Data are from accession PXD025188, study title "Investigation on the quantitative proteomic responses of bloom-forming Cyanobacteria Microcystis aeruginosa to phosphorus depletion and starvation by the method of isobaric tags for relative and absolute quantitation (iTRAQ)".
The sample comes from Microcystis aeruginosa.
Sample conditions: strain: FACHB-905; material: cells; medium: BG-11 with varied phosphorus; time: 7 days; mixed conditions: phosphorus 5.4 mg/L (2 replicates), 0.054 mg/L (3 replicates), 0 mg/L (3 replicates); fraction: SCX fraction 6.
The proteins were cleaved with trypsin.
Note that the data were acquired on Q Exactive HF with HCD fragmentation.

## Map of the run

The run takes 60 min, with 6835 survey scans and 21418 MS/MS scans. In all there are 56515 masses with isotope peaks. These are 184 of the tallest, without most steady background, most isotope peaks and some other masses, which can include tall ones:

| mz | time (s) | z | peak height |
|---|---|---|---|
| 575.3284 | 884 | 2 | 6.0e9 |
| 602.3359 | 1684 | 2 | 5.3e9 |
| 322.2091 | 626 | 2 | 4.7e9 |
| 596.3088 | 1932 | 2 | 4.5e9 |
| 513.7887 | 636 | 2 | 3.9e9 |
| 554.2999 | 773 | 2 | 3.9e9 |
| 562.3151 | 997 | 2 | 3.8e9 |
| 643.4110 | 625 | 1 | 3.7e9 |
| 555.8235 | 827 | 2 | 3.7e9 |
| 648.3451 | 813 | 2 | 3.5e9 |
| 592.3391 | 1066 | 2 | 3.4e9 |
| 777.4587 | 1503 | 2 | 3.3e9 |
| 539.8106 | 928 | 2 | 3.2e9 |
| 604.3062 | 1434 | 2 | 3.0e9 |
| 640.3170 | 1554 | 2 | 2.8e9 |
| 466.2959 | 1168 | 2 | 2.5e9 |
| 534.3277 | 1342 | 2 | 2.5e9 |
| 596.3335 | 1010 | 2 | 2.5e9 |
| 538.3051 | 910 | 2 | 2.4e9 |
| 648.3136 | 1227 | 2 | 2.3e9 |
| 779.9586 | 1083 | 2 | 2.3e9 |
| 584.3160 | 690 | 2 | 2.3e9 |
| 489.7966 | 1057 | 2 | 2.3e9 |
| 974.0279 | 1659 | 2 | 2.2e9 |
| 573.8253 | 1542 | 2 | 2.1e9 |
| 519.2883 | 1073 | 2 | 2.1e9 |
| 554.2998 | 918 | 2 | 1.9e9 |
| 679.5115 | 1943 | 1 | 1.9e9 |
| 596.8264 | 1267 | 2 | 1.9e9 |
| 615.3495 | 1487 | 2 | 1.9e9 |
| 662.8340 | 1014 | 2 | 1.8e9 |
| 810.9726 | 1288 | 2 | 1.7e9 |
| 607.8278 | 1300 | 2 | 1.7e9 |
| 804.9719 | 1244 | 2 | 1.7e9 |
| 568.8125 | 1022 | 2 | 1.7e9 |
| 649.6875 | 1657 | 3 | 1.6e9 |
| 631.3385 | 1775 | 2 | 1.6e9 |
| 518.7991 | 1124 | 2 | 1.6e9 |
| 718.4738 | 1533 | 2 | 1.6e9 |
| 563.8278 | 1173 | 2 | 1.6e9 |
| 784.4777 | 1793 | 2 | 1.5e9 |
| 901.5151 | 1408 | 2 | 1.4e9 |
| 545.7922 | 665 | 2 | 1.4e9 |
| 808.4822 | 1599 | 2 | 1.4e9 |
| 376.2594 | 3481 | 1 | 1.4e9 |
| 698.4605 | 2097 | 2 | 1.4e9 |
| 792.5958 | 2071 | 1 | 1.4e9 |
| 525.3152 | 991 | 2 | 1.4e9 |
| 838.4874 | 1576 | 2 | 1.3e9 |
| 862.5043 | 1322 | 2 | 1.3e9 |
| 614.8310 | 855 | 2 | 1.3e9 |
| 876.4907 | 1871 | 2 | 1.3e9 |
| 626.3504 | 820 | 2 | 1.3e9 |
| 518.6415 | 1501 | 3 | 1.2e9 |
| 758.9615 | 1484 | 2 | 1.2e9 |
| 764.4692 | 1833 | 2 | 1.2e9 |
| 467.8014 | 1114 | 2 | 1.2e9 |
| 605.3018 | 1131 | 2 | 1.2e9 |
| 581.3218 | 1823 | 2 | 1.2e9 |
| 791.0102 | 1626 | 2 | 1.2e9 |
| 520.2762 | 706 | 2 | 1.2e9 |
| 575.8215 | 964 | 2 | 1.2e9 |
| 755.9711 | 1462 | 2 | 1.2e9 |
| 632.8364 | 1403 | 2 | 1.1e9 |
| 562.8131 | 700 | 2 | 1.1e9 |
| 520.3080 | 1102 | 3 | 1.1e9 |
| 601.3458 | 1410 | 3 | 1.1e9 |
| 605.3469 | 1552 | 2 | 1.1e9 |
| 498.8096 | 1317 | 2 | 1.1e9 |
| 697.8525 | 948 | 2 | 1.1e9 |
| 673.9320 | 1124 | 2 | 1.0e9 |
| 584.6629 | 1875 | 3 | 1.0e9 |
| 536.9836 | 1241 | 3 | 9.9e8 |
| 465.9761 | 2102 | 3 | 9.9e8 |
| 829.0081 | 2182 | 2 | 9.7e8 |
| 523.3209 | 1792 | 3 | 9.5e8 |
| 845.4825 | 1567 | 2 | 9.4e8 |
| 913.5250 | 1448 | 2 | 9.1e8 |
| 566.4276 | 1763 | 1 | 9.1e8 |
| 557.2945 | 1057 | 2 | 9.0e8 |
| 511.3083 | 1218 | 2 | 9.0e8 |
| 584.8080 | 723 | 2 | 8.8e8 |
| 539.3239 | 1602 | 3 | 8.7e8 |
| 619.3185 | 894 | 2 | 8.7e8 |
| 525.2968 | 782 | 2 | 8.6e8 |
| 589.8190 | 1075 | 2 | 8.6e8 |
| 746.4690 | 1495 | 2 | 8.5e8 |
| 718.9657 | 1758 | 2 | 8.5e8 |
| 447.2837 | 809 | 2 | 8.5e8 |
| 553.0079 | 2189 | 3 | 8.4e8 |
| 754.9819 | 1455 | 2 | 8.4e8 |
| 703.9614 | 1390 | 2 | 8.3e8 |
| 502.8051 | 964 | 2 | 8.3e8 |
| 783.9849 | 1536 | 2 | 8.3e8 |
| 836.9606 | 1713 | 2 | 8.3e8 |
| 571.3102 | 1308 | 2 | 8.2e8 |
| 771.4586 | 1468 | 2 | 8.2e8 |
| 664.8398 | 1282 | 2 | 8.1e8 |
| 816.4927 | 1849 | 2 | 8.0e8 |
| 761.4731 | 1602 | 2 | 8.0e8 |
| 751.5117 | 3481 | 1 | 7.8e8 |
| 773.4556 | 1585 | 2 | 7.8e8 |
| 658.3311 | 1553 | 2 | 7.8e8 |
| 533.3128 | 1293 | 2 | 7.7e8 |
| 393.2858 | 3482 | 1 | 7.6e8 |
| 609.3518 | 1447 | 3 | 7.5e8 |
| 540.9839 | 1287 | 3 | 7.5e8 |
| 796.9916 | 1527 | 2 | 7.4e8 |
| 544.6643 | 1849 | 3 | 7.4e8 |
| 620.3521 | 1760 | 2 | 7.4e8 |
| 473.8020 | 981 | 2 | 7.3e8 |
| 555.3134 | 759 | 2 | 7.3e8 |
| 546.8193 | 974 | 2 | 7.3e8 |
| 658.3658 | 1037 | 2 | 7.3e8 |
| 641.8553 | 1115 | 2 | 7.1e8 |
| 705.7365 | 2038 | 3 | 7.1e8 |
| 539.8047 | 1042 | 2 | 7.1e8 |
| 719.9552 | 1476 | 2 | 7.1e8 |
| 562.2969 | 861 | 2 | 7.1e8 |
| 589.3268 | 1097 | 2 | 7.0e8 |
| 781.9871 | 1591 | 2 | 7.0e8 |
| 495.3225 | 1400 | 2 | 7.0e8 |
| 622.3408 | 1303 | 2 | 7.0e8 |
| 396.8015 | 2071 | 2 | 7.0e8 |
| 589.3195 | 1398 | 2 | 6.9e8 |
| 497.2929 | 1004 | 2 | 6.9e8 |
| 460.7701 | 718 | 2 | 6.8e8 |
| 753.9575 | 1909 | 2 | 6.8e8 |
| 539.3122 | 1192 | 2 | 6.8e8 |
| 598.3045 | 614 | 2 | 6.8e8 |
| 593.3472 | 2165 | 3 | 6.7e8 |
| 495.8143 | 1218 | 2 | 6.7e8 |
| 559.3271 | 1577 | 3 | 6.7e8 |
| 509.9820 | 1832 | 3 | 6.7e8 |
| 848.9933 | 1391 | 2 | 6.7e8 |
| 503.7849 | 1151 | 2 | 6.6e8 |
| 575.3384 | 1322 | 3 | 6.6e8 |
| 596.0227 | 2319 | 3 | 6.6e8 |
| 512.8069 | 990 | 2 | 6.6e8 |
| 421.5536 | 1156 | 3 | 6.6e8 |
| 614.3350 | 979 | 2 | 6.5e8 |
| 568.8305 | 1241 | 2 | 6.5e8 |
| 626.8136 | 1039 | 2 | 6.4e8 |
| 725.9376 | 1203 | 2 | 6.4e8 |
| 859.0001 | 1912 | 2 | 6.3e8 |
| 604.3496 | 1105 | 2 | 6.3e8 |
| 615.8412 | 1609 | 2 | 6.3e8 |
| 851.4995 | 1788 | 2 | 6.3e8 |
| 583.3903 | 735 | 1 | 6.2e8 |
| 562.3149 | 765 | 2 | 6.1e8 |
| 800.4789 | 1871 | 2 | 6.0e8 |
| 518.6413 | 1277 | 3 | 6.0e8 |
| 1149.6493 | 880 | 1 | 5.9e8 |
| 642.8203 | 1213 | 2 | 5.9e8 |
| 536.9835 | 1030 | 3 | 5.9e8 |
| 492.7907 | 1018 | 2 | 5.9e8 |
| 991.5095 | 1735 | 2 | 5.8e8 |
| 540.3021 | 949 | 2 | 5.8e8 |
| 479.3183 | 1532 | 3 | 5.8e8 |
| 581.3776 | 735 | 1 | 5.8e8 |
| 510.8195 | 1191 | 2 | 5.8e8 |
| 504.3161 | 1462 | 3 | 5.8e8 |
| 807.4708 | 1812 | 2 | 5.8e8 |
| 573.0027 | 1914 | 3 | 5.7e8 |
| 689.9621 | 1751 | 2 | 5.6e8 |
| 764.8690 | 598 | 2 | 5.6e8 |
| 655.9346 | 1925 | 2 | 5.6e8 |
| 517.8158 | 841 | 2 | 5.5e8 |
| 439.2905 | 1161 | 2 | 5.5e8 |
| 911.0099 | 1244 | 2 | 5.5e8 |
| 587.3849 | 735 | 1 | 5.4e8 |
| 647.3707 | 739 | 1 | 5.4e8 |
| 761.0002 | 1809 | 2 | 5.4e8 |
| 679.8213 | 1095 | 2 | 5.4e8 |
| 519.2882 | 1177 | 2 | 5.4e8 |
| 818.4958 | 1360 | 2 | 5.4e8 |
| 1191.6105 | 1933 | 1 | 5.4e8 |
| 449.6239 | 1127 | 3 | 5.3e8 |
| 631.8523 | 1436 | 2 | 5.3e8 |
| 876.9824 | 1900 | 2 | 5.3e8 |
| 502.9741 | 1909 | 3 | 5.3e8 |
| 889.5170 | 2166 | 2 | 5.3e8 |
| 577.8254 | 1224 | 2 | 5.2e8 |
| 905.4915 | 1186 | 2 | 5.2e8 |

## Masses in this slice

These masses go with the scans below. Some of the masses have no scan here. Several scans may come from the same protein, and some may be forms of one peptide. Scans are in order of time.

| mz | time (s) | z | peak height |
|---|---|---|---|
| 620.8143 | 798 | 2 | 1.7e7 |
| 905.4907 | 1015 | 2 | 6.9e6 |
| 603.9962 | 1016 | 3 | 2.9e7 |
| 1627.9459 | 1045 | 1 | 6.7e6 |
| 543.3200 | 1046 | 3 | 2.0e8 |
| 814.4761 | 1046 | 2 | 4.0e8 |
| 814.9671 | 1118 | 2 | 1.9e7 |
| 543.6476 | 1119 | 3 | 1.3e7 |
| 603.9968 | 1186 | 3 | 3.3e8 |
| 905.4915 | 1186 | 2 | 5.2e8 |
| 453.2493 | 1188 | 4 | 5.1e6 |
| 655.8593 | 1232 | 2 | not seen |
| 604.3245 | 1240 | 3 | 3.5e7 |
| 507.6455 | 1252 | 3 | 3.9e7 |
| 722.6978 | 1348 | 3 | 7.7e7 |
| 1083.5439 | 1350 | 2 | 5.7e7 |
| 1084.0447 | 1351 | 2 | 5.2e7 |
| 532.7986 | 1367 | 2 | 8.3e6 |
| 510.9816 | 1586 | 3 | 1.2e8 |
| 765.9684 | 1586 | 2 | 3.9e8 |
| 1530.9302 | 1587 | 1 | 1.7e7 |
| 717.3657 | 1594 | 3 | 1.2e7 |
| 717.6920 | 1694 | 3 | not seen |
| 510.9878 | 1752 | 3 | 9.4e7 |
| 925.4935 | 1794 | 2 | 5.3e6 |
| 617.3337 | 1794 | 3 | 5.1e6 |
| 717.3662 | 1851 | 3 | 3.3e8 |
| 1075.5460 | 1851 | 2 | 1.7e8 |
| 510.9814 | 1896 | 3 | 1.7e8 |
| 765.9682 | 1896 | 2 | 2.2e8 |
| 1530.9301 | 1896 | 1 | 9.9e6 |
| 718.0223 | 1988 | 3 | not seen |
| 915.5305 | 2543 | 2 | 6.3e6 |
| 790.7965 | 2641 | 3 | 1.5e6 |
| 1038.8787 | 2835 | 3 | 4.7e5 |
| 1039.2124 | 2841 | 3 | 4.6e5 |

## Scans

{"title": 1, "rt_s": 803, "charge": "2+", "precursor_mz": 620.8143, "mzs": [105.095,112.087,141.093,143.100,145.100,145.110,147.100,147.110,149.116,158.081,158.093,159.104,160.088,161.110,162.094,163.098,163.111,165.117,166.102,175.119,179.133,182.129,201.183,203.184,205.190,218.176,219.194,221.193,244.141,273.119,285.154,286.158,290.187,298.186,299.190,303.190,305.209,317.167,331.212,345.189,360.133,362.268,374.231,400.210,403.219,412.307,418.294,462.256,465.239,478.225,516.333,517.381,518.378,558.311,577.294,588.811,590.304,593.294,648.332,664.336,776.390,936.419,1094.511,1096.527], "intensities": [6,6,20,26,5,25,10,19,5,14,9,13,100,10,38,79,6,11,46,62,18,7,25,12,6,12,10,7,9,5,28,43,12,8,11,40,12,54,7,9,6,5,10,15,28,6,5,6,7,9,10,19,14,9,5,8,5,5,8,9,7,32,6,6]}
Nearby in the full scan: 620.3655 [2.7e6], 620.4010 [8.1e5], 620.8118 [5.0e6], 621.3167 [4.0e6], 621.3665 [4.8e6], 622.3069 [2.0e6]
Rank 1: [iTRAQ8plex]-C[Carbamidomethyl]QAVTSDR (strong)
Protein: Amino acid transport system substrate-binding protein (MAE_57080, B0JHW8)
Marked peaks: [(112.087, "Imm-R-NH3"), (158.093, "y1-NH3"), (175.119, "y1"), (273.119, "y2-NH3"), (465.239, "b1"), (478.225, "y4"), (577.294, "y5"), (593.294, "b2"), (648.332, "y6"), (664.336, "b3"), (776.390, "y7")]

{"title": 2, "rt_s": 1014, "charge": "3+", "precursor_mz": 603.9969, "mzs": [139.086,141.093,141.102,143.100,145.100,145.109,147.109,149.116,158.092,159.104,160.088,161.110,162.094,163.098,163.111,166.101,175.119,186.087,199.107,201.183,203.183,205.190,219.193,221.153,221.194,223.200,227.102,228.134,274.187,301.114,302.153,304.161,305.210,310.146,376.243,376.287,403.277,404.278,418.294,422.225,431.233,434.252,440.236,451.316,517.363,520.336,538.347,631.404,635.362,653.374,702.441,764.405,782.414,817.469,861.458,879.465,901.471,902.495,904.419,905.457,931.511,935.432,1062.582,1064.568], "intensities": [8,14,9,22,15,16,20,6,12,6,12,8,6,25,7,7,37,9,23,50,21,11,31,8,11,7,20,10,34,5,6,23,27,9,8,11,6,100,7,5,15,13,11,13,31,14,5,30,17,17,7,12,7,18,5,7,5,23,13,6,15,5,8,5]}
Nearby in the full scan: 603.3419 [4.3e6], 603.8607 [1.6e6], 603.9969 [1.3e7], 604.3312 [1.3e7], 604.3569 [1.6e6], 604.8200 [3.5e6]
Rank 1: [iTRAQ8plex]-VINADNPEDSK[iTRAQ8plex] (very strong)
Protein: ATP synthase subunit beta (atpD, B0JFM7)
Marked peaks: [(301.114, "NAD internal"), (305.210, "intact tag"), (376.287, "a1"), (404.278, "b1"), (431.233, "y5-H2O++"), (440.236, "y5++"), (451.316, "y1"), (517.363, "b2"), (520.336, "y2-H2O"), (538.347, "y2"), (631.404, "b3"), (635.362, "y3-H2O"), (653.374, "y3"), (702.441, "b4"), (764.405, "y4-H2O"), (782.414, "y4"), (817.469, "b5"), (861.458, "y5-H2O"), (879.465, "y5"), (931.511, "b6")]

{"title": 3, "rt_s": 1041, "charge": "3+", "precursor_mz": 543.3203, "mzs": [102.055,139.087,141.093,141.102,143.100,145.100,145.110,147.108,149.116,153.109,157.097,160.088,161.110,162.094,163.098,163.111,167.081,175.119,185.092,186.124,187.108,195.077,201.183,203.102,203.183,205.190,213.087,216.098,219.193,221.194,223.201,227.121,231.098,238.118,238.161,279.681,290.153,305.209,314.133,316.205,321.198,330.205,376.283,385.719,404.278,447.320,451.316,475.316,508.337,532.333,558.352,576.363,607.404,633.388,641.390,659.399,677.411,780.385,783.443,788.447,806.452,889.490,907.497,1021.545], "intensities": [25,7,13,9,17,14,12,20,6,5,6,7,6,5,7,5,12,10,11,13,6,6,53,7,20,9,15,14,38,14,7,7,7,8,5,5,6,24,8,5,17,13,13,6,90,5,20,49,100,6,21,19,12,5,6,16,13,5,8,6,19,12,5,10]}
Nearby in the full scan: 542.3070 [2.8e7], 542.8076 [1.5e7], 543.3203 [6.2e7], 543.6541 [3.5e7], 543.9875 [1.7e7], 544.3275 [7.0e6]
Rank 1: [iTRAQ8plex]-VATTETNVGK[iTRAQ8plex] (very strong)
Protein: ATP synthase subunit beta (atpD, B0JFM7)
Marked peaks: [(102.055, "Imm-E"), (157.097, "VG internal"), (185.092, "TT-H2O internal"), (203.102, "TT internal"), (213.087, "TE-H2O internal"), (216.098, "TN internal"), (231.098, "TE internal"), (305.209, "intact tag"), (376.283, "a1"), (404.278, "b1"), (447.320, "a2"), (451.316, "y1"), (475.316, "b2"), (508.337, "y2"), (558.352, "b3-H2O"), (576.363, "b3"), (607.404, "y3"), (659.399, "b4-H2O"), (677.411, "b4"), (788.447, "b5-H2O"), (806.452, "b5"), (889.490, "b6-H2O"), (907.497, "b6"), (1021.545, "b7")]

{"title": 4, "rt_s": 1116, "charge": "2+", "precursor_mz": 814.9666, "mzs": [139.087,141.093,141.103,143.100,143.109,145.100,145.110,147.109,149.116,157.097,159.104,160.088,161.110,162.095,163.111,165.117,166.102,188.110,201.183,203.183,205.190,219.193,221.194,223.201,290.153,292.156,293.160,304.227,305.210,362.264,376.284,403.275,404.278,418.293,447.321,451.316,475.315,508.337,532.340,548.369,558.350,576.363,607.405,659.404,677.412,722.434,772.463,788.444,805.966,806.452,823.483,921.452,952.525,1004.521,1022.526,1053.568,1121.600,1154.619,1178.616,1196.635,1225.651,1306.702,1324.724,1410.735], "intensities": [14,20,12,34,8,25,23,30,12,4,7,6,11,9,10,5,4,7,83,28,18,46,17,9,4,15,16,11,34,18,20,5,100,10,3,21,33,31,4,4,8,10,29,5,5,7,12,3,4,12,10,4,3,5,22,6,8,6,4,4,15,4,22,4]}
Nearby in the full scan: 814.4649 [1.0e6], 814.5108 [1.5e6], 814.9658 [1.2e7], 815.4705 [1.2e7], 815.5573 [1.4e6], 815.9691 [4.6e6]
Relative to scan 3, this peptide measures about 0.98 Da heavier. Recurring here: that scan's b1, b2, b3, b4, b5, y1, y2 and y3. Shifted by that mass: that scan's b7 to 1022.526.
Rank 1: [iTRAQ8plex]-VATTETN[Deamidated]VGK[iTRAQ8plex] (very strong)
Protein: ATP synthase subunit beta (atpD, B0JFM7)
Marked peaks: [(305.210, "intact tag"), (376.284, "a1"), (404.278, "b1"), (447.321, "a2"), (451.316, "y1"), (475.315, "b2"), (508.337, "y2"), (548.369, "a3"), (558.350, "b3-H2O"), (576.363, "b3"), (607.405, "y3"), (659.404, "b4-H2O"), (677.412, "b4"), (722.434, "y4"), (788.444, "b5-H2O"), (805.966, "precursor-H2O++"), (806.452, "b5"), (823.483, "y5"), (952.525, "y6"), (1004.521, "b7-H2O"), (1022.526, "b7"), (1053.568, "y7"), (1121.600, "b8"), (1154.619, "y8"), (1178.616, "b9"), (1225.651, "y9")]

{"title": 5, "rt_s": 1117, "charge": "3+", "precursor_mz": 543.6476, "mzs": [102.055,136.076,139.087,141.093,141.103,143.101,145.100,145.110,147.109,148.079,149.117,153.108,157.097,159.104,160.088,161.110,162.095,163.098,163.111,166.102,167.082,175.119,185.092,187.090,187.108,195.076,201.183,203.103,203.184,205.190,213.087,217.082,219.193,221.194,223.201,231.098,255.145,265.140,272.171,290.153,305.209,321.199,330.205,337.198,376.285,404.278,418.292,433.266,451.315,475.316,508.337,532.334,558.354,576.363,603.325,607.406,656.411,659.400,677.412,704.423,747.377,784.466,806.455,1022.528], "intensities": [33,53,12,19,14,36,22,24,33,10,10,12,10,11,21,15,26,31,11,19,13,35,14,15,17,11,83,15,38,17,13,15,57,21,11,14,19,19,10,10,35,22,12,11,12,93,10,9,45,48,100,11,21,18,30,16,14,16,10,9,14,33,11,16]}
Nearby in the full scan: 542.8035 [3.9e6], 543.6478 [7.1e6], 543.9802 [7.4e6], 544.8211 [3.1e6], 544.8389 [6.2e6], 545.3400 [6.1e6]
Same neutral mass as scan 4, in a different charge state and at about the same time. Shared peaks include scan 4's b2, b3, b4, b5, b7, y1, y2 and y3.
Rank 1: [iTRAQ8plex]-VATTETN[Deamidated]VGK[iTRAQ8plex] (strong)
Protein: ATP synthase subunit beta (atpD, B0JFM7)
Marked peaks: [(102.055, "Imm-E"), (305.209, "intact tag"), (376.285, "a1"), (404.278, "b1"), (451.315, "y1"), (475.316, "b2"), (508.337, "y2"), (558.354, "b3-H2O"), (576.363, "b3"), (607.406, "y3"), (659.400, "b4-H2O"), (677.412, "b4"), (704.423, "y4-H2O"), (806.455, "b5"), (1022.528, "b7")]

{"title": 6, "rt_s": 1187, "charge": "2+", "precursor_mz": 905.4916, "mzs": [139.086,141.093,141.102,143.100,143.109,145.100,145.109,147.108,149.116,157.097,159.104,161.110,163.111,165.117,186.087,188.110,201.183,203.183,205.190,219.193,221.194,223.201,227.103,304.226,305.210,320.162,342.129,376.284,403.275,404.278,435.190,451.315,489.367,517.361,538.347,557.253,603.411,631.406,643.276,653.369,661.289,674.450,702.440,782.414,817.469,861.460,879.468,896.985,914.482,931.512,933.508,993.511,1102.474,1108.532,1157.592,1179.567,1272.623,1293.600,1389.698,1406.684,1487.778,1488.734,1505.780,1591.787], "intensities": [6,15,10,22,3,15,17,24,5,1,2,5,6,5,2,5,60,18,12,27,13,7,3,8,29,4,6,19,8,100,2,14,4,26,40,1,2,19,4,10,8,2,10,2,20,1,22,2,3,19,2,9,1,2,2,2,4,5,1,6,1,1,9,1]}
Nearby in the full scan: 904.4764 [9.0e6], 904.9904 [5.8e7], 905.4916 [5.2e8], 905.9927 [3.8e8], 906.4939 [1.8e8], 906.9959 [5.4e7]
Same neutral mass as scan 2, at another charge, but 3 min later. Recurring here: scan 2's b4, b5, b6, y1, y2, y3, y4 and y5.
Rank 1: [iTRAQ8plex]-VINADNPEDSK[iTRAQ8plex] (very strong)
Protein: ATP synthase subunit beta (atpD, B0JFM7)
Marked peaks: [(186.087, "NA internal"), (227.103, "PE internal"), (305.210, "intact tag"), (342.129, "PED internal"), (376.284, "a1"), (404.278, "b1"), (451.315, "y1"), (489.367, "a2"), (517.361, "b2"), (538.347, "y2"), (603.411, "a3"), (631.406, "b3"), (653.369, "y3"), (674.450, "a4"), (702.440, "b4"), (782.414, "y4"), (817.469, "b5"), (861.460, "y5-H2O"), (879.468, "y5"), (896.985, "precursor-NH3++"), (914.482, "b6-NH3"), (931.512, "b6"), (993.511, "y6"), (1108.532, "y7"), (1157.592, "b8"), (1179.567, "y8"), (1272.623, "b9"), (1293.600, "y9"), (1406.684, "y10")]

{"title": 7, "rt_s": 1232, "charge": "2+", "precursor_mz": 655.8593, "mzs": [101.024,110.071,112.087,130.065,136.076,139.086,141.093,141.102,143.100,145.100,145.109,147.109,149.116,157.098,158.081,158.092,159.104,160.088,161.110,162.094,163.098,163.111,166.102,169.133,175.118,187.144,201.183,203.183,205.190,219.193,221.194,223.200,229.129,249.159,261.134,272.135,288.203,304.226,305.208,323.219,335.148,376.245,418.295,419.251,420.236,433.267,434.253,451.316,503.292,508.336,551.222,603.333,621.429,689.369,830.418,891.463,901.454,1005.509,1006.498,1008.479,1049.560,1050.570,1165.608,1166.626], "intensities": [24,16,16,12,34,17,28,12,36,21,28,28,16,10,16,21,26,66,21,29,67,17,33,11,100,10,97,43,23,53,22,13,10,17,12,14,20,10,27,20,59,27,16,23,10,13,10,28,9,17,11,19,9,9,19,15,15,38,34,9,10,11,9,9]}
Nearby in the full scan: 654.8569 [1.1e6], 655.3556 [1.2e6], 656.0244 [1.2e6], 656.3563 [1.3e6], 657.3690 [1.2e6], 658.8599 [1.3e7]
Rank 1: [iTRAQ8plex]-NTTWTINR picked at isotope +1 (moderate)
Protein: Amino acid transport system substrate-binding protein (MAE_57080, B0JHW8), if the peptide is right
Marked peaks: [(112.087, "Imm-R-NH3"), (158.092, "y1-NH3"), (175.118, "y1"), (272.135, "y2-NH3"), (419.251, "b1"), (503.292, "y4"), (603.333, "b3-H2O"), (689.369, "y5"), (891.463, "y7")]

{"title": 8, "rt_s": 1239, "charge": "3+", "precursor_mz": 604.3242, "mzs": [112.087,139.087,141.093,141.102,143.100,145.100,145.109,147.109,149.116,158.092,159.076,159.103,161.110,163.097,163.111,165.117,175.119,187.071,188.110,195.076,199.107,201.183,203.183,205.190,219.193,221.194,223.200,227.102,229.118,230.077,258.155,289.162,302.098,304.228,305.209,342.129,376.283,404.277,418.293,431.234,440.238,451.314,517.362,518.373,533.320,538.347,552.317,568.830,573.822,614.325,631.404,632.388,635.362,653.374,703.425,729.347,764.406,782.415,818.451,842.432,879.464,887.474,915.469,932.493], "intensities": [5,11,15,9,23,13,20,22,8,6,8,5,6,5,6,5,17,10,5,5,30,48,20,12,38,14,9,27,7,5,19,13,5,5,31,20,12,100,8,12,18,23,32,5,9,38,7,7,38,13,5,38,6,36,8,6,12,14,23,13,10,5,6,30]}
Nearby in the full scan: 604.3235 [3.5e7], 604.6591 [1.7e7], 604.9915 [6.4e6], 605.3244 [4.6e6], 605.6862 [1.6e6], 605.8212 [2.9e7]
Compared with scan 2, this peptide measures about 0.98 Da heavier. The peaks in common include scan 2's b1, b2, y1, y2, y3, y4, y5 and y5++. Moved by the same mass: scan 2's b3 to 632.388, b4 to 703.425, b5 to 818.451, b6 to 932.493.
Rank 1: [iTRAQ8plex]-VIN[Deamidated]ADNPEDSK[iTRAQ8plex] (very strong)
Protein: ATP synthase subunit beta (atpD, B0JFM7)
Marked peaks: [(159.076, "N[Deamidated]A-CO internal"), (187.071, "N[Deamidated]A internal"), (199.107, "PE-CO internal"), (227.102, "PE internal"), (229.118, "IN[Deamidated] internal"), (230.077, "DN internal"), (302.098, "N[Deamidated]AD internal"), (305.209, "intact tag"), (342.129, "PED internal"), (376.283, "a1"), (404.277, "b1"), (431.234, "y5-H2O++"), (440.238, "y5++"), (451.314, "y1"), (517.362, "b2"), (538.347, "y2"), (632.388, "b3"), (635.362, "y3-H2O"), (653.374, "y3"), (703.425, "b4"), (764.406, "y4-H2O"), (782.415, "y4"), (818.451, "b5"), (879.464, "y5"), (915.469, "b6-NH3"), (932.493, "b6")]

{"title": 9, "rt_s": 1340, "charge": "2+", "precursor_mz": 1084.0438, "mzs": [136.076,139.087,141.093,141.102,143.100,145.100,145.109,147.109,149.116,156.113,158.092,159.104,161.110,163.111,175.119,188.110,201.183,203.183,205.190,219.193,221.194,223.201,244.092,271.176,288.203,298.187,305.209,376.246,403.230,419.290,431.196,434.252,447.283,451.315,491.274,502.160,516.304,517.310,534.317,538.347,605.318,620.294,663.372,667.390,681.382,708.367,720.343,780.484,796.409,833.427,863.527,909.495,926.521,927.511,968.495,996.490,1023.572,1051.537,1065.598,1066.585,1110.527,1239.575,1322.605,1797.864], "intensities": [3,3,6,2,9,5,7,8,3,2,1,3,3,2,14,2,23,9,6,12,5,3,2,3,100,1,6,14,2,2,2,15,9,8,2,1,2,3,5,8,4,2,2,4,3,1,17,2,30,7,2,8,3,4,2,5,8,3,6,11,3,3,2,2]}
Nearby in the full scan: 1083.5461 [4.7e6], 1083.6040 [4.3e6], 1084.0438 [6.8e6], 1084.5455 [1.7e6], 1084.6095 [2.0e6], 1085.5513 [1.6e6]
Rank 1: [iTRAQ8plex]-EGNDLYNEM[Oxidation]IESK[iTRAQ8plex] picked at isotope +1 (very strong)
Protein: ATP synthase subunit beta (atpD, B0JFM7)
Marked peaks: [(136.076, "Imm-Y"), (305.209, "intact tag"), (434.252, "b1"), (451.315, "y1"), (491.274, "b2"), (538.347, "y2"), (605.318, "b3"), (667.390, "y3"), (720.343, "b4"), (833.427, "b5"), (909.495, "y5-H2O"), (927.511, "y5"), (968.495, "a6"), (996.490, "b6"), (1051.537, "precursor-CH4SO++"), (1110.527, "b7"), (1239.575, "b8"), (1322.605, "b9-CH4SO")]

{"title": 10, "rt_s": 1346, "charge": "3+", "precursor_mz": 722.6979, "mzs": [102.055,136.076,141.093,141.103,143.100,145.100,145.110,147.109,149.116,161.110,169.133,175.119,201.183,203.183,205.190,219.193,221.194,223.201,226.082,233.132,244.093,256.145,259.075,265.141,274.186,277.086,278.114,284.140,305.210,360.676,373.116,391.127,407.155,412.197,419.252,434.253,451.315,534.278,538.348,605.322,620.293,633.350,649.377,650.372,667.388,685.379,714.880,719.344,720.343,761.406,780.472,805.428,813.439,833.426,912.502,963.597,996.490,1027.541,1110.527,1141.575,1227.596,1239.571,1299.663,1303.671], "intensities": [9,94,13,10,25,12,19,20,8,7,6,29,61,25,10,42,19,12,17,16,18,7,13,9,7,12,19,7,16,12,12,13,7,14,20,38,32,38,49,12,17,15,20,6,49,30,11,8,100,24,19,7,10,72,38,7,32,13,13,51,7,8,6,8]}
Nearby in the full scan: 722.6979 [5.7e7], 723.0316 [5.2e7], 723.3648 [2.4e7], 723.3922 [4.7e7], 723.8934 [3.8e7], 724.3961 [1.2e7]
Rank 1: [iTRAQ8plex]-EGNDLYNEM[Oxidation]IESK[iTRAQ8plex] (very strong)
Protein: ATP synthase subunit beta (atpD, B0JFM7)
Marked peaks: [(102.055, "Imm-E"), (136.076, "Imm-Y"), (226.082, "NE-H2O internal"), (244.093, "NE internal"), (259.075, "EM[Oxidation]-H2O internal"), (277.086, "EM[Oxidation] internal"), (278.114, "YN internal"), (305.210, "intact tag"), (373.116, "NEM[Oxidation]-H2O internal"), (391.127, "NEM[Oxidation] internal"), (407.155, "YNE internal"), (434.253, "b1"), (451.315, "y1"), (538.348, "y2"), (605.322, "b3"), (649.377, "y3-H2O"), (667.388, "y3"), (720.343, "b4"), (780.472, "y4"), (805.428, "a5"), (833.426, "b5"), (996.490, "b6"), (1110.527, "b7"), (1239.571, "b8")]

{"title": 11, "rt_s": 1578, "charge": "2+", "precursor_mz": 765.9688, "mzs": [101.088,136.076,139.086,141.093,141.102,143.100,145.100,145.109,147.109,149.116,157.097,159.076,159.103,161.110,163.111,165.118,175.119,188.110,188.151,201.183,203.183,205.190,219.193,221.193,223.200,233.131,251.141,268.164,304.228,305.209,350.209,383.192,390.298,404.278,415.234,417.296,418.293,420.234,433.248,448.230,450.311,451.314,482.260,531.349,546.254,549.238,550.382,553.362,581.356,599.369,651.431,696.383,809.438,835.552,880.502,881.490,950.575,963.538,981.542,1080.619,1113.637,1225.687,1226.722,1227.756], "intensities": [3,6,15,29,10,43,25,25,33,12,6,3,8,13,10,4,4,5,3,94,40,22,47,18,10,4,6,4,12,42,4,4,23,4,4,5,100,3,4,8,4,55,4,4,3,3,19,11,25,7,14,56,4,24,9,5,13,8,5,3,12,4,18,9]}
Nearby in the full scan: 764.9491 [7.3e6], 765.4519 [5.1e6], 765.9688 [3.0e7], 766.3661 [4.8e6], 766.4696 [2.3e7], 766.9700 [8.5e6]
Rank 1: [iTRAQ8plex]-IYN[Deamidated]ALTVK[iTRAQ8plex] (very strong)
Protein: ATP synthase subunit beta (atpD, B0JFM7)
Marked peaks: [(136.076, "Imm-Y"), (305.209, "intact tag"), (390.298, "a1"), (418.293, "b1"), (451.314, "y1"), (550.382, "y2"), (553.362, "a2"), (581.356, "b2"), (651.431, "y3"), (696.383, "b3"), (835.552, "y5"), (880.502, "b5"), (950.575, "y6"), (963.538, "b6-H2O"), (981.542, "b6"), (1080.619, "b7"), (1113.637, "y7")]

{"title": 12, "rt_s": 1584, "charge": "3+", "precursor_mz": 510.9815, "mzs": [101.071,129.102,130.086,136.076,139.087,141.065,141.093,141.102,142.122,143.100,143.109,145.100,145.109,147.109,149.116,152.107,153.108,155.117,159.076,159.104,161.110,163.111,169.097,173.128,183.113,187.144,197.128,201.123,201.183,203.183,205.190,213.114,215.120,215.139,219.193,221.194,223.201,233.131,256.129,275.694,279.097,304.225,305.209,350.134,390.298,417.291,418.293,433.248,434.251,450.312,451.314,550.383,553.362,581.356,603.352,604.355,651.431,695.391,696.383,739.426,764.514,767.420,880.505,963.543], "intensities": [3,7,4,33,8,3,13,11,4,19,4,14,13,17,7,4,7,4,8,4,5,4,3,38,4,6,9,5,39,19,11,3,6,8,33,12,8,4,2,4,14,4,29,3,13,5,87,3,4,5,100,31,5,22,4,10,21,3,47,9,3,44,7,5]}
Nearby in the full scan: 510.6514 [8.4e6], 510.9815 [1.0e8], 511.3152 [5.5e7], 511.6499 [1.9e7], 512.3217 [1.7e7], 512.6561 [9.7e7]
Same neutral mass as scan 11, in a different charge state and at about the same time. Shared peaks include that scan's b1, b2, b3, b5, y1, y2 and y3.
Rank 1: [iTRAQ8plex]-IYN[Deamidated]ALTVK[iTRAQ8plex] (very strong)
Protein: ATP synthase subunit beta (atpD, B0JFM7)
Marked peaks: [(136.076, "Imm-Y"), (173.128, "TV-CO internal"), (183.113, "TV-H2O internal"), (187.144, "LT-CO internal"), (197.128, "LT-H2O internal"), (201.123, "TV internal"), (215.139, "LT internal"), (275.694, "y2++"), (279.097, "YN[Deamidated] internal"), (305.209, "intact tag"), (350.134, "YN[Deamidated]A internal"), (390.298, "a1"), (418.293, "b1"), (451.314, "y1"), (550.383, "y2"), (553.362, "a2"), (581.356, "b2"), (651.431, "y3"), (696.383, "b3"), (739.426, "a4"), (764.514, "y4"), (767.420, "b4"), (880.505, "b5"), (963.543, "b6-H2O")]

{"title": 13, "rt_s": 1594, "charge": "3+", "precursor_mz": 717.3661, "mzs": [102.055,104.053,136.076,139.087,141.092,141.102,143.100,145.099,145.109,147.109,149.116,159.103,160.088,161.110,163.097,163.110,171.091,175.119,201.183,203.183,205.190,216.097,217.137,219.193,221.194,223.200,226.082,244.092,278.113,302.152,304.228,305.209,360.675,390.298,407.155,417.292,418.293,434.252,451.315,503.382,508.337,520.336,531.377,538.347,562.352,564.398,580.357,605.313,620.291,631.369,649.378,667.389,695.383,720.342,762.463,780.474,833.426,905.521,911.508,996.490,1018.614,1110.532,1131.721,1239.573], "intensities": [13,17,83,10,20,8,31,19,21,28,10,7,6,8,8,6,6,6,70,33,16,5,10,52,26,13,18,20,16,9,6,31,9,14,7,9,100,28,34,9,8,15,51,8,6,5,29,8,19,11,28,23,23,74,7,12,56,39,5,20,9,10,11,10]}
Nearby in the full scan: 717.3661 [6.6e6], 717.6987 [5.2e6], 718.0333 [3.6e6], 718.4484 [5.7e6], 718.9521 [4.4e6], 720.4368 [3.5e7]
Against scan 10, this peptide measures about 16.00 Da lighter. Recurring here: that scan's b5, b6, b7, b8, y1, y2, y3 and y4.
Rank 1: [iTRAQ8plex]-EGNDLYNEMIESK[iTRAQ8plex] (very strong)
Protein: ATP synthase subunit beta (atpD, B0JFM7)
Marked peaks: [(102.055, "Imm-E"), (104.053, "Imm-M"), (136.076, "Imm-Y"), (305.209, "intact tag"), (407.155, "YNE internal"), (434.252, "b1"), (451.315, "y1"), (520.336, "y2-H2O"), (538.347, "y2"), (605.313, "b3"), (649.378, "y3-H2O"), (667.389, "y3"), (720.342, "b4"), (762.463, "y4-H2O"), (780.474, "y4"), (833.426, "b5"), (911.508, "y5"), (996.490, "b6"), (1110.532, "b7"), (1239.573, "b8")]

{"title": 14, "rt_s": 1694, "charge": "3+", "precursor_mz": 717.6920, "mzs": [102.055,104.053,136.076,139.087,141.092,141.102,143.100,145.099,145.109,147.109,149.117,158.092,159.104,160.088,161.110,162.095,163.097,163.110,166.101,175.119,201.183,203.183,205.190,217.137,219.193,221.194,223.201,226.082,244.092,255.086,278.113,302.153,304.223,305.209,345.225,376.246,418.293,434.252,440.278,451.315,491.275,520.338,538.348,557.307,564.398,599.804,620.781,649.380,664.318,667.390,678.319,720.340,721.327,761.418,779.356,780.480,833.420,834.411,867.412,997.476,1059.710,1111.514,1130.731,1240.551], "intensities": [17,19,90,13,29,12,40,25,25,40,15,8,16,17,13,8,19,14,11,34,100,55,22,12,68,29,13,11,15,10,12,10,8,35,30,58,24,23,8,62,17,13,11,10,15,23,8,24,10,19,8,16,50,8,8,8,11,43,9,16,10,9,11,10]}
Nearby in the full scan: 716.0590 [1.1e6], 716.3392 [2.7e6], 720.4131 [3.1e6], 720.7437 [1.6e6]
Against scan 13, the neutral mass is about 0.98 Da heavier. The peaks in common include scan 13's b1, y1, y2, y3 and y4. Shifted by that mass: that scan's b4 to 721.327, b5 to 834.411, b6 to 997.476, b7 to 1111.514, b8 to 1240.551.
Rank 1: [iTRAQ8plex]-EGN[Deamidated]DLYNEMIESK[iTRAQ8plex] (strong)
Protein: ATP synthase subunit beta (atpD, B0JFM7)
Marked peaks: [(102.055, "Imm-E"), (104.053, "Imm-M"), (136.076, "Imm-Y"), (305.209, "intact tag"), (434.252, "b1"), (451.315, "y1"), (491.275, "b2"), (520.338, "y2-H2O"), (538.348, "y2"), (649.380, "y3-H2O"), (667.390, "y3"), (721.327, "b4"), (780.480, "y4"), (834.411, "b5"), (997.476, "b6"), (1111.514, "b7"), (1240.551, "b8")]

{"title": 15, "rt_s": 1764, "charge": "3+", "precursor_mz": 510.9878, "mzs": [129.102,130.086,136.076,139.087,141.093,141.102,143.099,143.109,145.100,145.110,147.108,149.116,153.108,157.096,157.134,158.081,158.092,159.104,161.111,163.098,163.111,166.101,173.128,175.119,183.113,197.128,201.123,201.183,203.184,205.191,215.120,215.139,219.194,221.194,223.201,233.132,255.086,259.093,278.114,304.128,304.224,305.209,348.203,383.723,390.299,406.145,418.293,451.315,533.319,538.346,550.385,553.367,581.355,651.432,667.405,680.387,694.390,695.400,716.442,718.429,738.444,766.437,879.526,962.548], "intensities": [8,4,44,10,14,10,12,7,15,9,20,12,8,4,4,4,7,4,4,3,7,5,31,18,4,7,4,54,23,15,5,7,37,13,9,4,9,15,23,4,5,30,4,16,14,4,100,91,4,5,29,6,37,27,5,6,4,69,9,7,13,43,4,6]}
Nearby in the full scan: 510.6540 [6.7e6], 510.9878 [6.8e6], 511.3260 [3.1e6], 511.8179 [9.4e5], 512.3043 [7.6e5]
Rank 1: [iTRAQ8plex]-IYNALTVK[iTRAQ8plex] picked at isotope +1 (very strong)
Protein: ATP synthase subunit beta (atpD, B0JFM7)
Marked peaks: [(136.076, "Imm-Y"), (173.128, "TV-CO internal"), (183.113, "TV-H2O internal"), (197.128, "LT-H2O internal"), (201.123, "TV internal"), (215.139, "LT internal"), (278.114, "YN internal"), (305.209, "intact tag"), (390.299, "a1"), (418.293, "b1"), (451.315, "y1"), (550.385, "y2"), (553.367, "a2"), (581.355, "b2"), (651.432, "y3"), (667.405, "a3"), (695.400, "b3"), (738.444, "a4"), (766.437, "b4"), (879.526, "b5"), (962.548, "b6-H2O")]

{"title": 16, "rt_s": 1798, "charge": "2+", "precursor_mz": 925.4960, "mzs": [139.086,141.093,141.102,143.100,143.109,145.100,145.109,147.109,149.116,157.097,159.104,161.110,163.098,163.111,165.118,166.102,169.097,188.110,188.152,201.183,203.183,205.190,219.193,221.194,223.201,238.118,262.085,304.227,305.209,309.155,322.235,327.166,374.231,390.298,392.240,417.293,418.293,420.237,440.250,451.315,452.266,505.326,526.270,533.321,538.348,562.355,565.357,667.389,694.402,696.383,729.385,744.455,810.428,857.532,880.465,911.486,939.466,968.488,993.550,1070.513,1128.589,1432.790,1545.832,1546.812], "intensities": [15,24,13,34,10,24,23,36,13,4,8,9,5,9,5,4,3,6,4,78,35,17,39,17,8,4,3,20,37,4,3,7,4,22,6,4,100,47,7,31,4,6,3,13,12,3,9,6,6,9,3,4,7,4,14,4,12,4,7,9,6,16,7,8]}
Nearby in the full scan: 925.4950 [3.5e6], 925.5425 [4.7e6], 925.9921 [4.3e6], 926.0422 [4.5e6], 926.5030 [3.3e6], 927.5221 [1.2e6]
Against scan 13, this peptide measures about 300.10 Da lighter. Recurring here: that scan's y1, y2 and y3. Moved by the same mass: that scan's b4 to 420.237 (b1 here), b5 to 533.321 (b2 here), b6 to 696.383 (b3 here), b7 to 810.428 (b4 here), b8 to 939.466 (b5 here).
Rank 1: [iTRAQ8plex]-DLYNEMIESK[iTRAQ8plex] (very strong)
Protein: ATP synthase subunit beta (atpD, B0JFM7)
Marked peaks: [(305.209, "intact tag"), (392.240, "a1"), (420.237, "b1"), (451.315, "y1"), (505.326, "a2"), (533.321, "b2"), (538.348, "y2"), (667.389, "y3"), (696.383, "b3"), (810.428, "b4"), (939.466, "b5"), (1070.513, "b6")]

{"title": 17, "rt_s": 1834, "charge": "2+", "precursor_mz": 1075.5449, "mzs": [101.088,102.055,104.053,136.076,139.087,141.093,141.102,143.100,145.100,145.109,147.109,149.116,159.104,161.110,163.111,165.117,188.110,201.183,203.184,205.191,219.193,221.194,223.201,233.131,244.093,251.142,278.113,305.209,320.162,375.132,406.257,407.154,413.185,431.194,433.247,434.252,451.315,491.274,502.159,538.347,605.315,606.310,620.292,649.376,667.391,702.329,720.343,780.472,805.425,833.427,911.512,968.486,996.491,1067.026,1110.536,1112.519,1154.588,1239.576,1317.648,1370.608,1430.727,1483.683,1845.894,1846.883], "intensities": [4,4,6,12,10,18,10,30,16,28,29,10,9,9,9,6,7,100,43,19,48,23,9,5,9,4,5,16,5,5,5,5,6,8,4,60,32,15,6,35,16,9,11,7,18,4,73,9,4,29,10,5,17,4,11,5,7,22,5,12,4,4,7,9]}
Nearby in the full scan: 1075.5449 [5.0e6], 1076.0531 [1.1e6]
The same neutral mass as scan 13, at another charge, but 4 min later. Shared peaks include that scan's b6, b7, b8, y1, y2, y3, y4 and y5.
Rank 1: [iTRAQ8plex]-EGNDLYNEMIESK[iTRAQ8plex] (very strong)
Protein: ATP synthase subunit beta (atpD, B0JFM7)
Marked peaks: [(102.055, "Imm-E"), (104.053, "Imm-M"), (136.076, "Imm-Y"), (244.093, "NE internal"), (278.113, "YN internal"), (305.209, "intact tag"), (375.132, "NEM internal"), (406.257, "a1"), (407.154, "YNE internal"), (434.252, "b1"), (451.315, "y1"), (491.274, "b2"), (538.347, "y2"), (605.315, "b3"), (649.376, "y3-H2O"), (667.391, "y3"), (702.329, "b4-H2O"), (720.343, "b4"), (780.472, "y4"), (805.425, "a5"), (833.427, "b5"), (911.512, "y5"), (968.486, "a6"), (996.491, "b6"), (1067.026, "precursor-NH3++"), (1110.536, "b7"), (1154.588, "y7"), (1239.576, "b8"), (1317.648, "y8"), (1370.608, "b9"), (1430.727, "y9"), (1483.683, "b10")]

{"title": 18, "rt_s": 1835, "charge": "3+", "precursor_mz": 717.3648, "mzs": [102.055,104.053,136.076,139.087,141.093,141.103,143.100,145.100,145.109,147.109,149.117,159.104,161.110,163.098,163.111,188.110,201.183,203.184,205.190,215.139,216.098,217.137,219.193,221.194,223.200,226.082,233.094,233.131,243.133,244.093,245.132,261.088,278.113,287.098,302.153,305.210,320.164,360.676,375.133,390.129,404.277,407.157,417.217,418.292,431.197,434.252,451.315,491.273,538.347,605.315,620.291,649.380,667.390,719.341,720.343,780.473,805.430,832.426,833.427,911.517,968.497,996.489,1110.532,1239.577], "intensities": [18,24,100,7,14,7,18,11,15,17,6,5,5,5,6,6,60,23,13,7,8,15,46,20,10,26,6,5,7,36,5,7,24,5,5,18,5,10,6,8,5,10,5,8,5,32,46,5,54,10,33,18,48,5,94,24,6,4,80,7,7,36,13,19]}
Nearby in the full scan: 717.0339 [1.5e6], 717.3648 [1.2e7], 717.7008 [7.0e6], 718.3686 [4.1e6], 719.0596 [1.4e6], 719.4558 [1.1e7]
The same neutral mass as scan 17, at another charge and at about the same time. The peaks in common include scan 17's b6, b7, b8, y1, y2, y3, y4 and y5.
Rank 1: [iTRAQ8plex]-EGNDLYNEMIESK[iTRAQ8plex] (very strong)
Protein: ATP synthase subunit beta (atpD, B0JFM7)
Marked peaks: [(102.055, "Imm-E"), (104.053, "Imm-M"), (136.076, "Imm-Y"), (215.139, "IE-CO internal"), (216.098, "NE-CO internal"), (217.137, "MI-CO internal"), (226.082, "NE-H2O internal"), (233.094, "EM-CO internal"), (243.133, "IE internal"), (244.093, "NE internal"), (245.132, "MI internal"), (261.088, "EM internal"), (278.113, "YN internal"), (287.098, "GND internal"), (305.210, "intact tag"), (375.133, "NEM internal"), (407.157, "YNE internal"), (434.252, "b1"), (451.315, "y1"), (491.273, "b2"), (538.347, "y2"), (605.315, "b3"), (649.380, "y3-H2O"), (667.390, "y3"), (720.343, "b4"), (780.473, "y4"), (805.430, "a5"), (833.427, "b5"), (911.517, "y5"), (968.497, "a6"), (996.489, "b6"), (1110.532, "b7"), (1239.577, "b8")]

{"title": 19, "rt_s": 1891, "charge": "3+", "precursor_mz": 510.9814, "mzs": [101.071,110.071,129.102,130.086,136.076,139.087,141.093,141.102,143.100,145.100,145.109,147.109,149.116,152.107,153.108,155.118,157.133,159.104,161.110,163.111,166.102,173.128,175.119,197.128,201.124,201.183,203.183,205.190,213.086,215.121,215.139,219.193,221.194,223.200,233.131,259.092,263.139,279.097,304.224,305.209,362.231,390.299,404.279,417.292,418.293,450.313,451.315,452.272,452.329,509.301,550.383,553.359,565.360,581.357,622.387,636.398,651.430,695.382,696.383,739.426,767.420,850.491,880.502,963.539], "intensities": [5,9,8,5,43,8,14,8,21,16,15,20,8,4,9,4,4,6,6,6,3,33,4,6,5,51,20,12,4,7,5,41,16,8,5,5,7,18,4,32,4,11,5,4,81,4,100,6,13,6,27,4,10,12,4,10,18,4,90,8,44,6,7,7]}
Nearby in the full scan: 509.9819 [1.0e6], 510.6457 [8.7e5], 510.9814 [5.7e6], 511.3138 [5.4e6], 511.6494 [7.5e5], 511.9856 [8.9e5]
Same precursor as scan 12, but 5 min later. Shared peaks include that scan's b1, b2, b3, b4, b5, y1, y2 and y3.
Rank 1: [iTRAQ8plex]-IYN[Deamidated]ALTVK[iTRAQ8plex] (very strong)
Protein: ATP synthase subunit beta (atpD, B0JFM7)
Marked peaks: [(136.076, "Imm-Y"), (173.128, "TV-CO internal"), (197.128, "LT-H2O internal"), (201.124, "TV internal"), (215.139, "LT internal"), (279.097, "YN[Deamidated] internal"), (305.209, "intact tag"), (390.299, "a1"), (418.293, "b1"), (451.315, "y1"), (550.383, "y2"), (553.359, "a2"), (581.357, "b2"), (651.430, "y3"), (696.383, "b3"), (739.426, "a4"), (767.420, "b4"), (880.502, "b5"), (963.539, "b6-H2O")]

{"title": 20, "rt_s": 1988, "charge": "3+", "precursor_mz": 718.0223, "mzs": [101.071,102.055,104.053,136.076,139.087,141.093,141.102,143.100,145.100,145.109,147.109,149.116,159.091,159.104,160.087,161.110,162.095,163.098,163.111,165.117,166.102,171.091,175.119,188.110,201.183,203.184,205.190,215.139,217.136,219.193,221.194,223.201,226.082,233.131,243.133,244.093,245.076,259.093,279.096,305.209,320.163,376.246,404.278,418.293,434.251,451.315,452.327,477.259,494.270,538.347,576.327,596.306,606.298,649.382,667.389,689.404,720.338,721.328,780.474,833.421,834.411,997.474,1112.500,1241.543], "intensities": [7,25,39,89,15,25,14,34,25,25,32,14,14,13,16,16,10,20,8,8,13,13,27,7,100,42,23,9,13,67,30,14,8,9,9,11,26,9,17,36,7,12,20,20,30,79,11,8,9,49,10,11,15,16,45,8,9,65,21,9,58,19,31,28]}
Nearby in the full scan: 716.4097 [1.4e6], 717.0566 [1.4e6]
Against scan 14, the neutral mass is about 0.99 Da heavier. The peaks in common include scan 14's b1, b4, b5, b6, y1, y2, y3 and y4. Moved by the same mass: scan 14's b7 to 1112.500, b8 to 1241.543.
Rank 1: [iTRAQ8plex]-EGN[Deamidated]DLYN[Deamidated]EMIESK[iTRAQ8plex] (very strong)
Protein: ATP synthase subunit beta (atpD, B0JFM7)
Marked peaks: [(102.055, "Imm-E"), (104.053, "Imm-M"), (136.076, "Imm-Y"), (305.209, "intact tag"), (434.251, "b1"), (451.315, "y1"), (538.347, "y2"), (606.298, "b3"), (649.382, "y3-H2O"), (667.389, "y3"), (721.328, "b4"), (780.474, "y4"), (834.411, "b5"), (997.474, "b6"), (1112.500, "b7"), (1241.543, "b8")]

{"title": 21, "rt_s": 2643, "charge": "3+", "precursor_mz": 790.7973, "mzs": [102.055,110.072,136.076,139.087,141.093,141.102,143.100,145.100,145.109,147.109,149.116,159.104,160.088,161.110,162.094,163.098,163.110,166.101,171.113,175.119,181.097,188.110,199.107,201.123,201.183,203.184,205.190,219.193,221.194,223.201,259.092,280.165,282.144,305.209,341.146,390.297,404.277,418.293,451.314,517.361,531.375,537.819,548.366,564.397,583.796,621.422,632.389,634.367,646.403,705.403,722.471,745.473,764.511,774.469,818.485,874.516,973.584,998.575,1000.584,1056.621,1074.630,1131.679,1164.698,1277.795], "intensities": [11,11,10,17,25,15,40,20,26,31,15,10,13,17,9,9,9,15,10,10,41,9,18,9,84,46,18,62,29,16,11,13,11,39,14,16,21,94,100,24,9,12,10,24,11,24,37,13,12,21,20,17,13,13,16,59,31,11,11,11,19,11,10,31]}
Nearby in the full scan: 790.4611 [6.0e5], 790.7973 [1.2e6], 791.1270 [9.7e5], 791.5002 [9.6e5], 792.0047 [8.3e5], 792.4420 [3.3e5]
Rank 1: [iTRAQ8plex]-LVDLEVTPTVFETGIK[iTRAQ8plex] picked at isotope +1 (very strong)
Protein: ATP synthase subunit beta (atpD, B0JFM7)
Marked peaks: [(102.055, "Imm-E"), (305.209, "intact tag"), (390.297, "a1"), (418.293, "b1"), (451.314, "y1"), (517.361, "b2"), (564.397, "y2"), (621.422, "y3"), (632.389, "b3"), (722.471, "y4"), (745.473, "b4"), (874.516, "b5"), (973.584, "b6"), (998.575, "y6"), (1056.621, "b7-H2O"), (1074.630, "b7")]

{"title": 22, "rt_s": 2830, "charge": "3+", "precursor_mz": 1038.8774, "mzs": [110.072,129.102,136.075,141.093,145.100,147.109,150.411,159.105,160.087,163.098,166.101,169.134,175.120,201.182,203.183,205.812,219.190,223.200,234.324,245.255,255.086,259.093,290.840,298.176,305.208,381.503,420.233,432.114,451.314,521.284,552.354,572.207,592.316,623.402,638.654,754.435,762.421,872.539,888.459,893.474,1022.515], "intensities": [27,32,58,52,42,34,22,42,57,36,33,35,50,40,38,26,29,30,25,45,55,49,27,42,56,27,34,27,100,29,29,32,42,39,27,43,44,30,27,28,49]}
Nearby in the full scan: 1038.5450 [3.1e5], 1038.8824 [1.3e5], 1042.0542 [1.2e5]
Rank 1: [iTRAQ8plex]-DTALGMEFITPVFYDGQGIMATK[iTRAQ8plex] picked at isotope +1 (strong)
Protein: Amino acid transport system substrate-binding protein (MAE_57080, B0JHW8)
Marked peaks: [(136.075, "Imm-Y"), (298.176, "TPV internal"), (305.208, "intact tag"), (420.233, "b1"), (451.314, "y1"), (521.284, "b2"), (552.354, "y2"), (592.316, "b3"), (623.402, "y3"), (754.435, "y4"), (762.421, "b5"), (893.474, "b6"), (1022.515, "b7")]

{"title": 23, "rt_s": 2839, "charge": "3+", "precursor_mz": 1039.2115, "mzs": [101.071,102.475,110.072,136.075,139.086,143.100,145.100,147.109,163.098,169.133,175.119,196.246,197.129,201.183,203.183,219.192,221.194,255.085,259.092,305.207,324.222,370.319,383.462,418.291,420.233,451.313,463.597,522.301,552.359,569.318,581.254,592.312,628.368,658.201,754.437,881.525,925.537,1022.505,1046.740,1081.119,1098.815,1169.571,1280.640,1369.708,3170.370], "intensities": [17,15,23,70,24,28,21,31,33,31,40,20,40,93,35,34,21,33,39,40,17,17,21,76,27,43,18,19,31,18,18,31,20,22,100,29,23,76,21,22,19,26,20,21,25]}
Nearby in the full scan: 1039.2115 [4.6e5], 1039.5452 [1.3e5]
Rank 1: [iTRAQ8plex]-DTALGMEFITPVFYDGQGIMATK[iTRAQ8plex] picked at isotope +2 (strong)
Protein: Amino acid transport system substrate-binding protein (MAE_57080, B0JHW8)
Marked peaks: [(101.071, "Imm-Q"), (136.075, "Imm-Y"), (305.207, "intact tag"), (420.233, "b1"), (451.313, "y1"), (552.359, "y2"), (592.312, "b3"), (754.437, "y4"), (1022.505, "b7"), (1169.571, "b8"), (1369.708, "y10-H2O")]

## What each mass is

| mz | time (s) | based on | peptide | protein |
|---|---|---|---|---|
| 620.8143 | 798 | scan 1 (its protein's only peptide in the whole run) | [iTRAQ8plex]-C[Carbamidomethyl]QAVTSDR | Amino acid transport system substrate-binding protein (B0JHW8) (rests on one peptide) |
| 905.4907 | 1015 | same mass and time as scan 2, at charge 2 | [iTRAQ8plex]-VINADNPEDSK[iTRAQ8plex] | atpD |
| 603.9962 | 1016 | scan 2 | [iTRAQ8plex]-VINADNPEDSK[iTRAQ8plex] | atpD |
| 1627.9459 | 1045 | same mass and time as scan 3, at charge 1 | [iTRAQ8plex]-VATTETNVGK[iTRAQ8plex] | atpD |
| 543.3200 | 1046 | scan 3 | [iTRAQ8plex]-VATTETNVGK[iTRAQ8plex] | atpD |
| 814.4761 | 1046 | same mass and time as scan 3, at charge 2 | [iTRAQ8plex]-VATTETNVGK[iTRAQ8plex] | atpD |
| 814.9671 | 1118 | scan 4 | [iTRAQ8plex]-VATTETN[Deamidated]VGK[iTRAQ8plex] | atpD |
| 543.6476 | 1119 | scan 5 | [iTRAQ8plex]-VATTETN[Deamidated]VGK[iTRAQ8plex] | atpD |
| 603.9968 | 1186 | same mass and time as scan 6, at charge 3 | [iTRAQ8plex]-VINADNPEDSK[iTRAQ8plex] | atpD |
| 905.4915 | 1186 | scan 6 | [iTRAQ8plex]-VINADNPEDSK[iTRAQ8plex] | atpD |
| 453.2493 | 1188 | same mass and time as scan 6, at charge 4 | [iTRAQ8plex]-VINADNPEDSK[iTRAQ8plex] | atpD |
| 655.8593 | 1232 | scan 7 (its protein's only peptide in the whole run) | [iTRAQ8plex]-NTTWTINR picked at isotope +1 (uncertain) | Amino acid transport system substrate-binding protein (B0JHW8), if the peptide is right (rests on one peptide) |
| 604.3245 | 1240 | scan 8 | [iTRAQ8plex]-VIN[Deamidated]ADNPEDSK[iTRAQ8plex] | atpD |
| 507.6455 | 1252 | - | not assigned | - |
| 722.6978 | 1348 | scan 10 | [iTRAQ8plex]-EGNDLYNEM[Oxidation]IESK[iTRAQ8plex] | atpD |
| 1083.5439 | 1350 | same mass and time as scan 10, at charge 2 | [iTRAQ8plex]-EGNDLYNEM[Oxidation]IESK[iTRAQ8plex] | atpD |
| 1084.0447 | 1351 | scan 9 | [iTRAQ8plex]-EGNDLYNEM[Oxidation]IESK[iTRAQ8plex] picked at isotope +1 | atpD |
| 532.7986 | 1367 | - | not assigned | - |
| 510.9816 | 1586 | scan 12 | [iTRAQ8plex]-IYN[Deamidated]ALTVK[iTRAQ8plex] | atpD |
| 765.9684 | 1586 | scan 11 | [iTRAQ8plex]-IYN[Deamidated]ALTVK[iTRAQ8plex] | atpD |
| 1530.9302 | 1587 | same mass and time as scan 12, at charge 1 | [iTRAQ8plex]-IYN[Deamidated]ALTVK[iTRAQ8plex] | atpD |
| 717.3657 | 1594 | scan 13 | [iTRAQ8plex]-EGNDLYNEMIESK[iTRAQ8plex] | atpD |
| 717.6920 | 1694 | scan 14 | [iTRAQ8plex]-EGN[Deamidated]DLYNEMIESK[iTRAQ8plex] | atpD |
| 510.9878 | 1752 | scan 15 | [iTRAQ8plex]-IYNALTVK[iTRAQ8plex] picked at isotope +1 | atpD |
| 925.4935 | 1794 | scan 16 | [iTRAQ8plex]-DLYNEMIESK[iTRAQ8plex] | atpD |
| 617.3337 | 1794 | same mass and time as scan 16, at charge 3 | [iTRAQ8plex]-DLYNEMIESK[iTRAQ8plex] | atpD |
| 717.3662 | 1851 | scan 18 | [iTRAQ8plex]-EGNDLYNEMIESK[iTRAQ8plex] | atpD |
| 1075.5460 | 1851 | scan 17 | [iTRAQ8plex]-EGNDLYNEMIESK[iTRAQ8plex] | atpD |
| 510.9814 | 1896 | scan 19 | [iTRAQ8plex]-IYN[Deamidated]ALTVK[iTRAQ8plex] | atpD |
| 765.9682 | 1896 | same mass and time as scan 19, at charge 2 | [iTRAQ8plex]-IYN[Deamidated]ALTVK[iTRAQ8plex] | atpD |
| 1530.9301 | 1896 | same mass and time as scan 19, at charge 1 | [iTRAQ8plex]-IYN[Deamidated]ALTVK[iTRAQ8plex] | atpD |
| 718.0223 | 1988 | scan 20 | [iTRAQ8plex]-EGN[Deamidated]DLYN[Deamidated]EMIESK[iTRAQ8plex] | atpD |
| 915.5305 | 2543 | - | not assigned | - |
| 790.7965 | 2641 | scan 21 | [iTRAQ8plex]-LVDLEVTPTVFETGIK[iTRAQ8plex] picked at isotope +1 | atpD |
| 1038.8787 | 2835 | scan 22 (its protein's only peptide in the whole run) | [iTRAQ8plex]-DTALGMEFITPVFYDGQGIMATK[iTRAQ8plex] picked at isotope +1 | Amino acid transport system substrate-binding protein (B0JHW8) (rests on one peptide) |
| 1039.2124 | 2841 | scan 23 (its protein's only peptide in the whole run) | [iTRAQ8plex]-DTALGMEFITPVFYDGQGIMATK[iTRAQ8plex] picked at isotope +2 | Amino acid transport system substrate-binding protein (B0JHW8) (rests on one peptide) |

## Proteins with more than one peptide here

- Scans 1, 22 and 23: 2 peptides of Amino acid transport system substrate-binding protein (MAE_57080, B0JHW8). These scans cover residues 124-146 and 205-212 of its 351 residues. Scan 7 may belong here too.
- Scans 2, 3, 4, 5, 6, 8, 9, 10, 11, 12, 13, 14, 15, 16, 17, 18, 19, 20 and 21: 6 peptides of ATP synthase subunit beta (atpD, B0JFM7). These scans cover residues 2-11, 32-39, 128-143 and 197-220 of its 482 residues.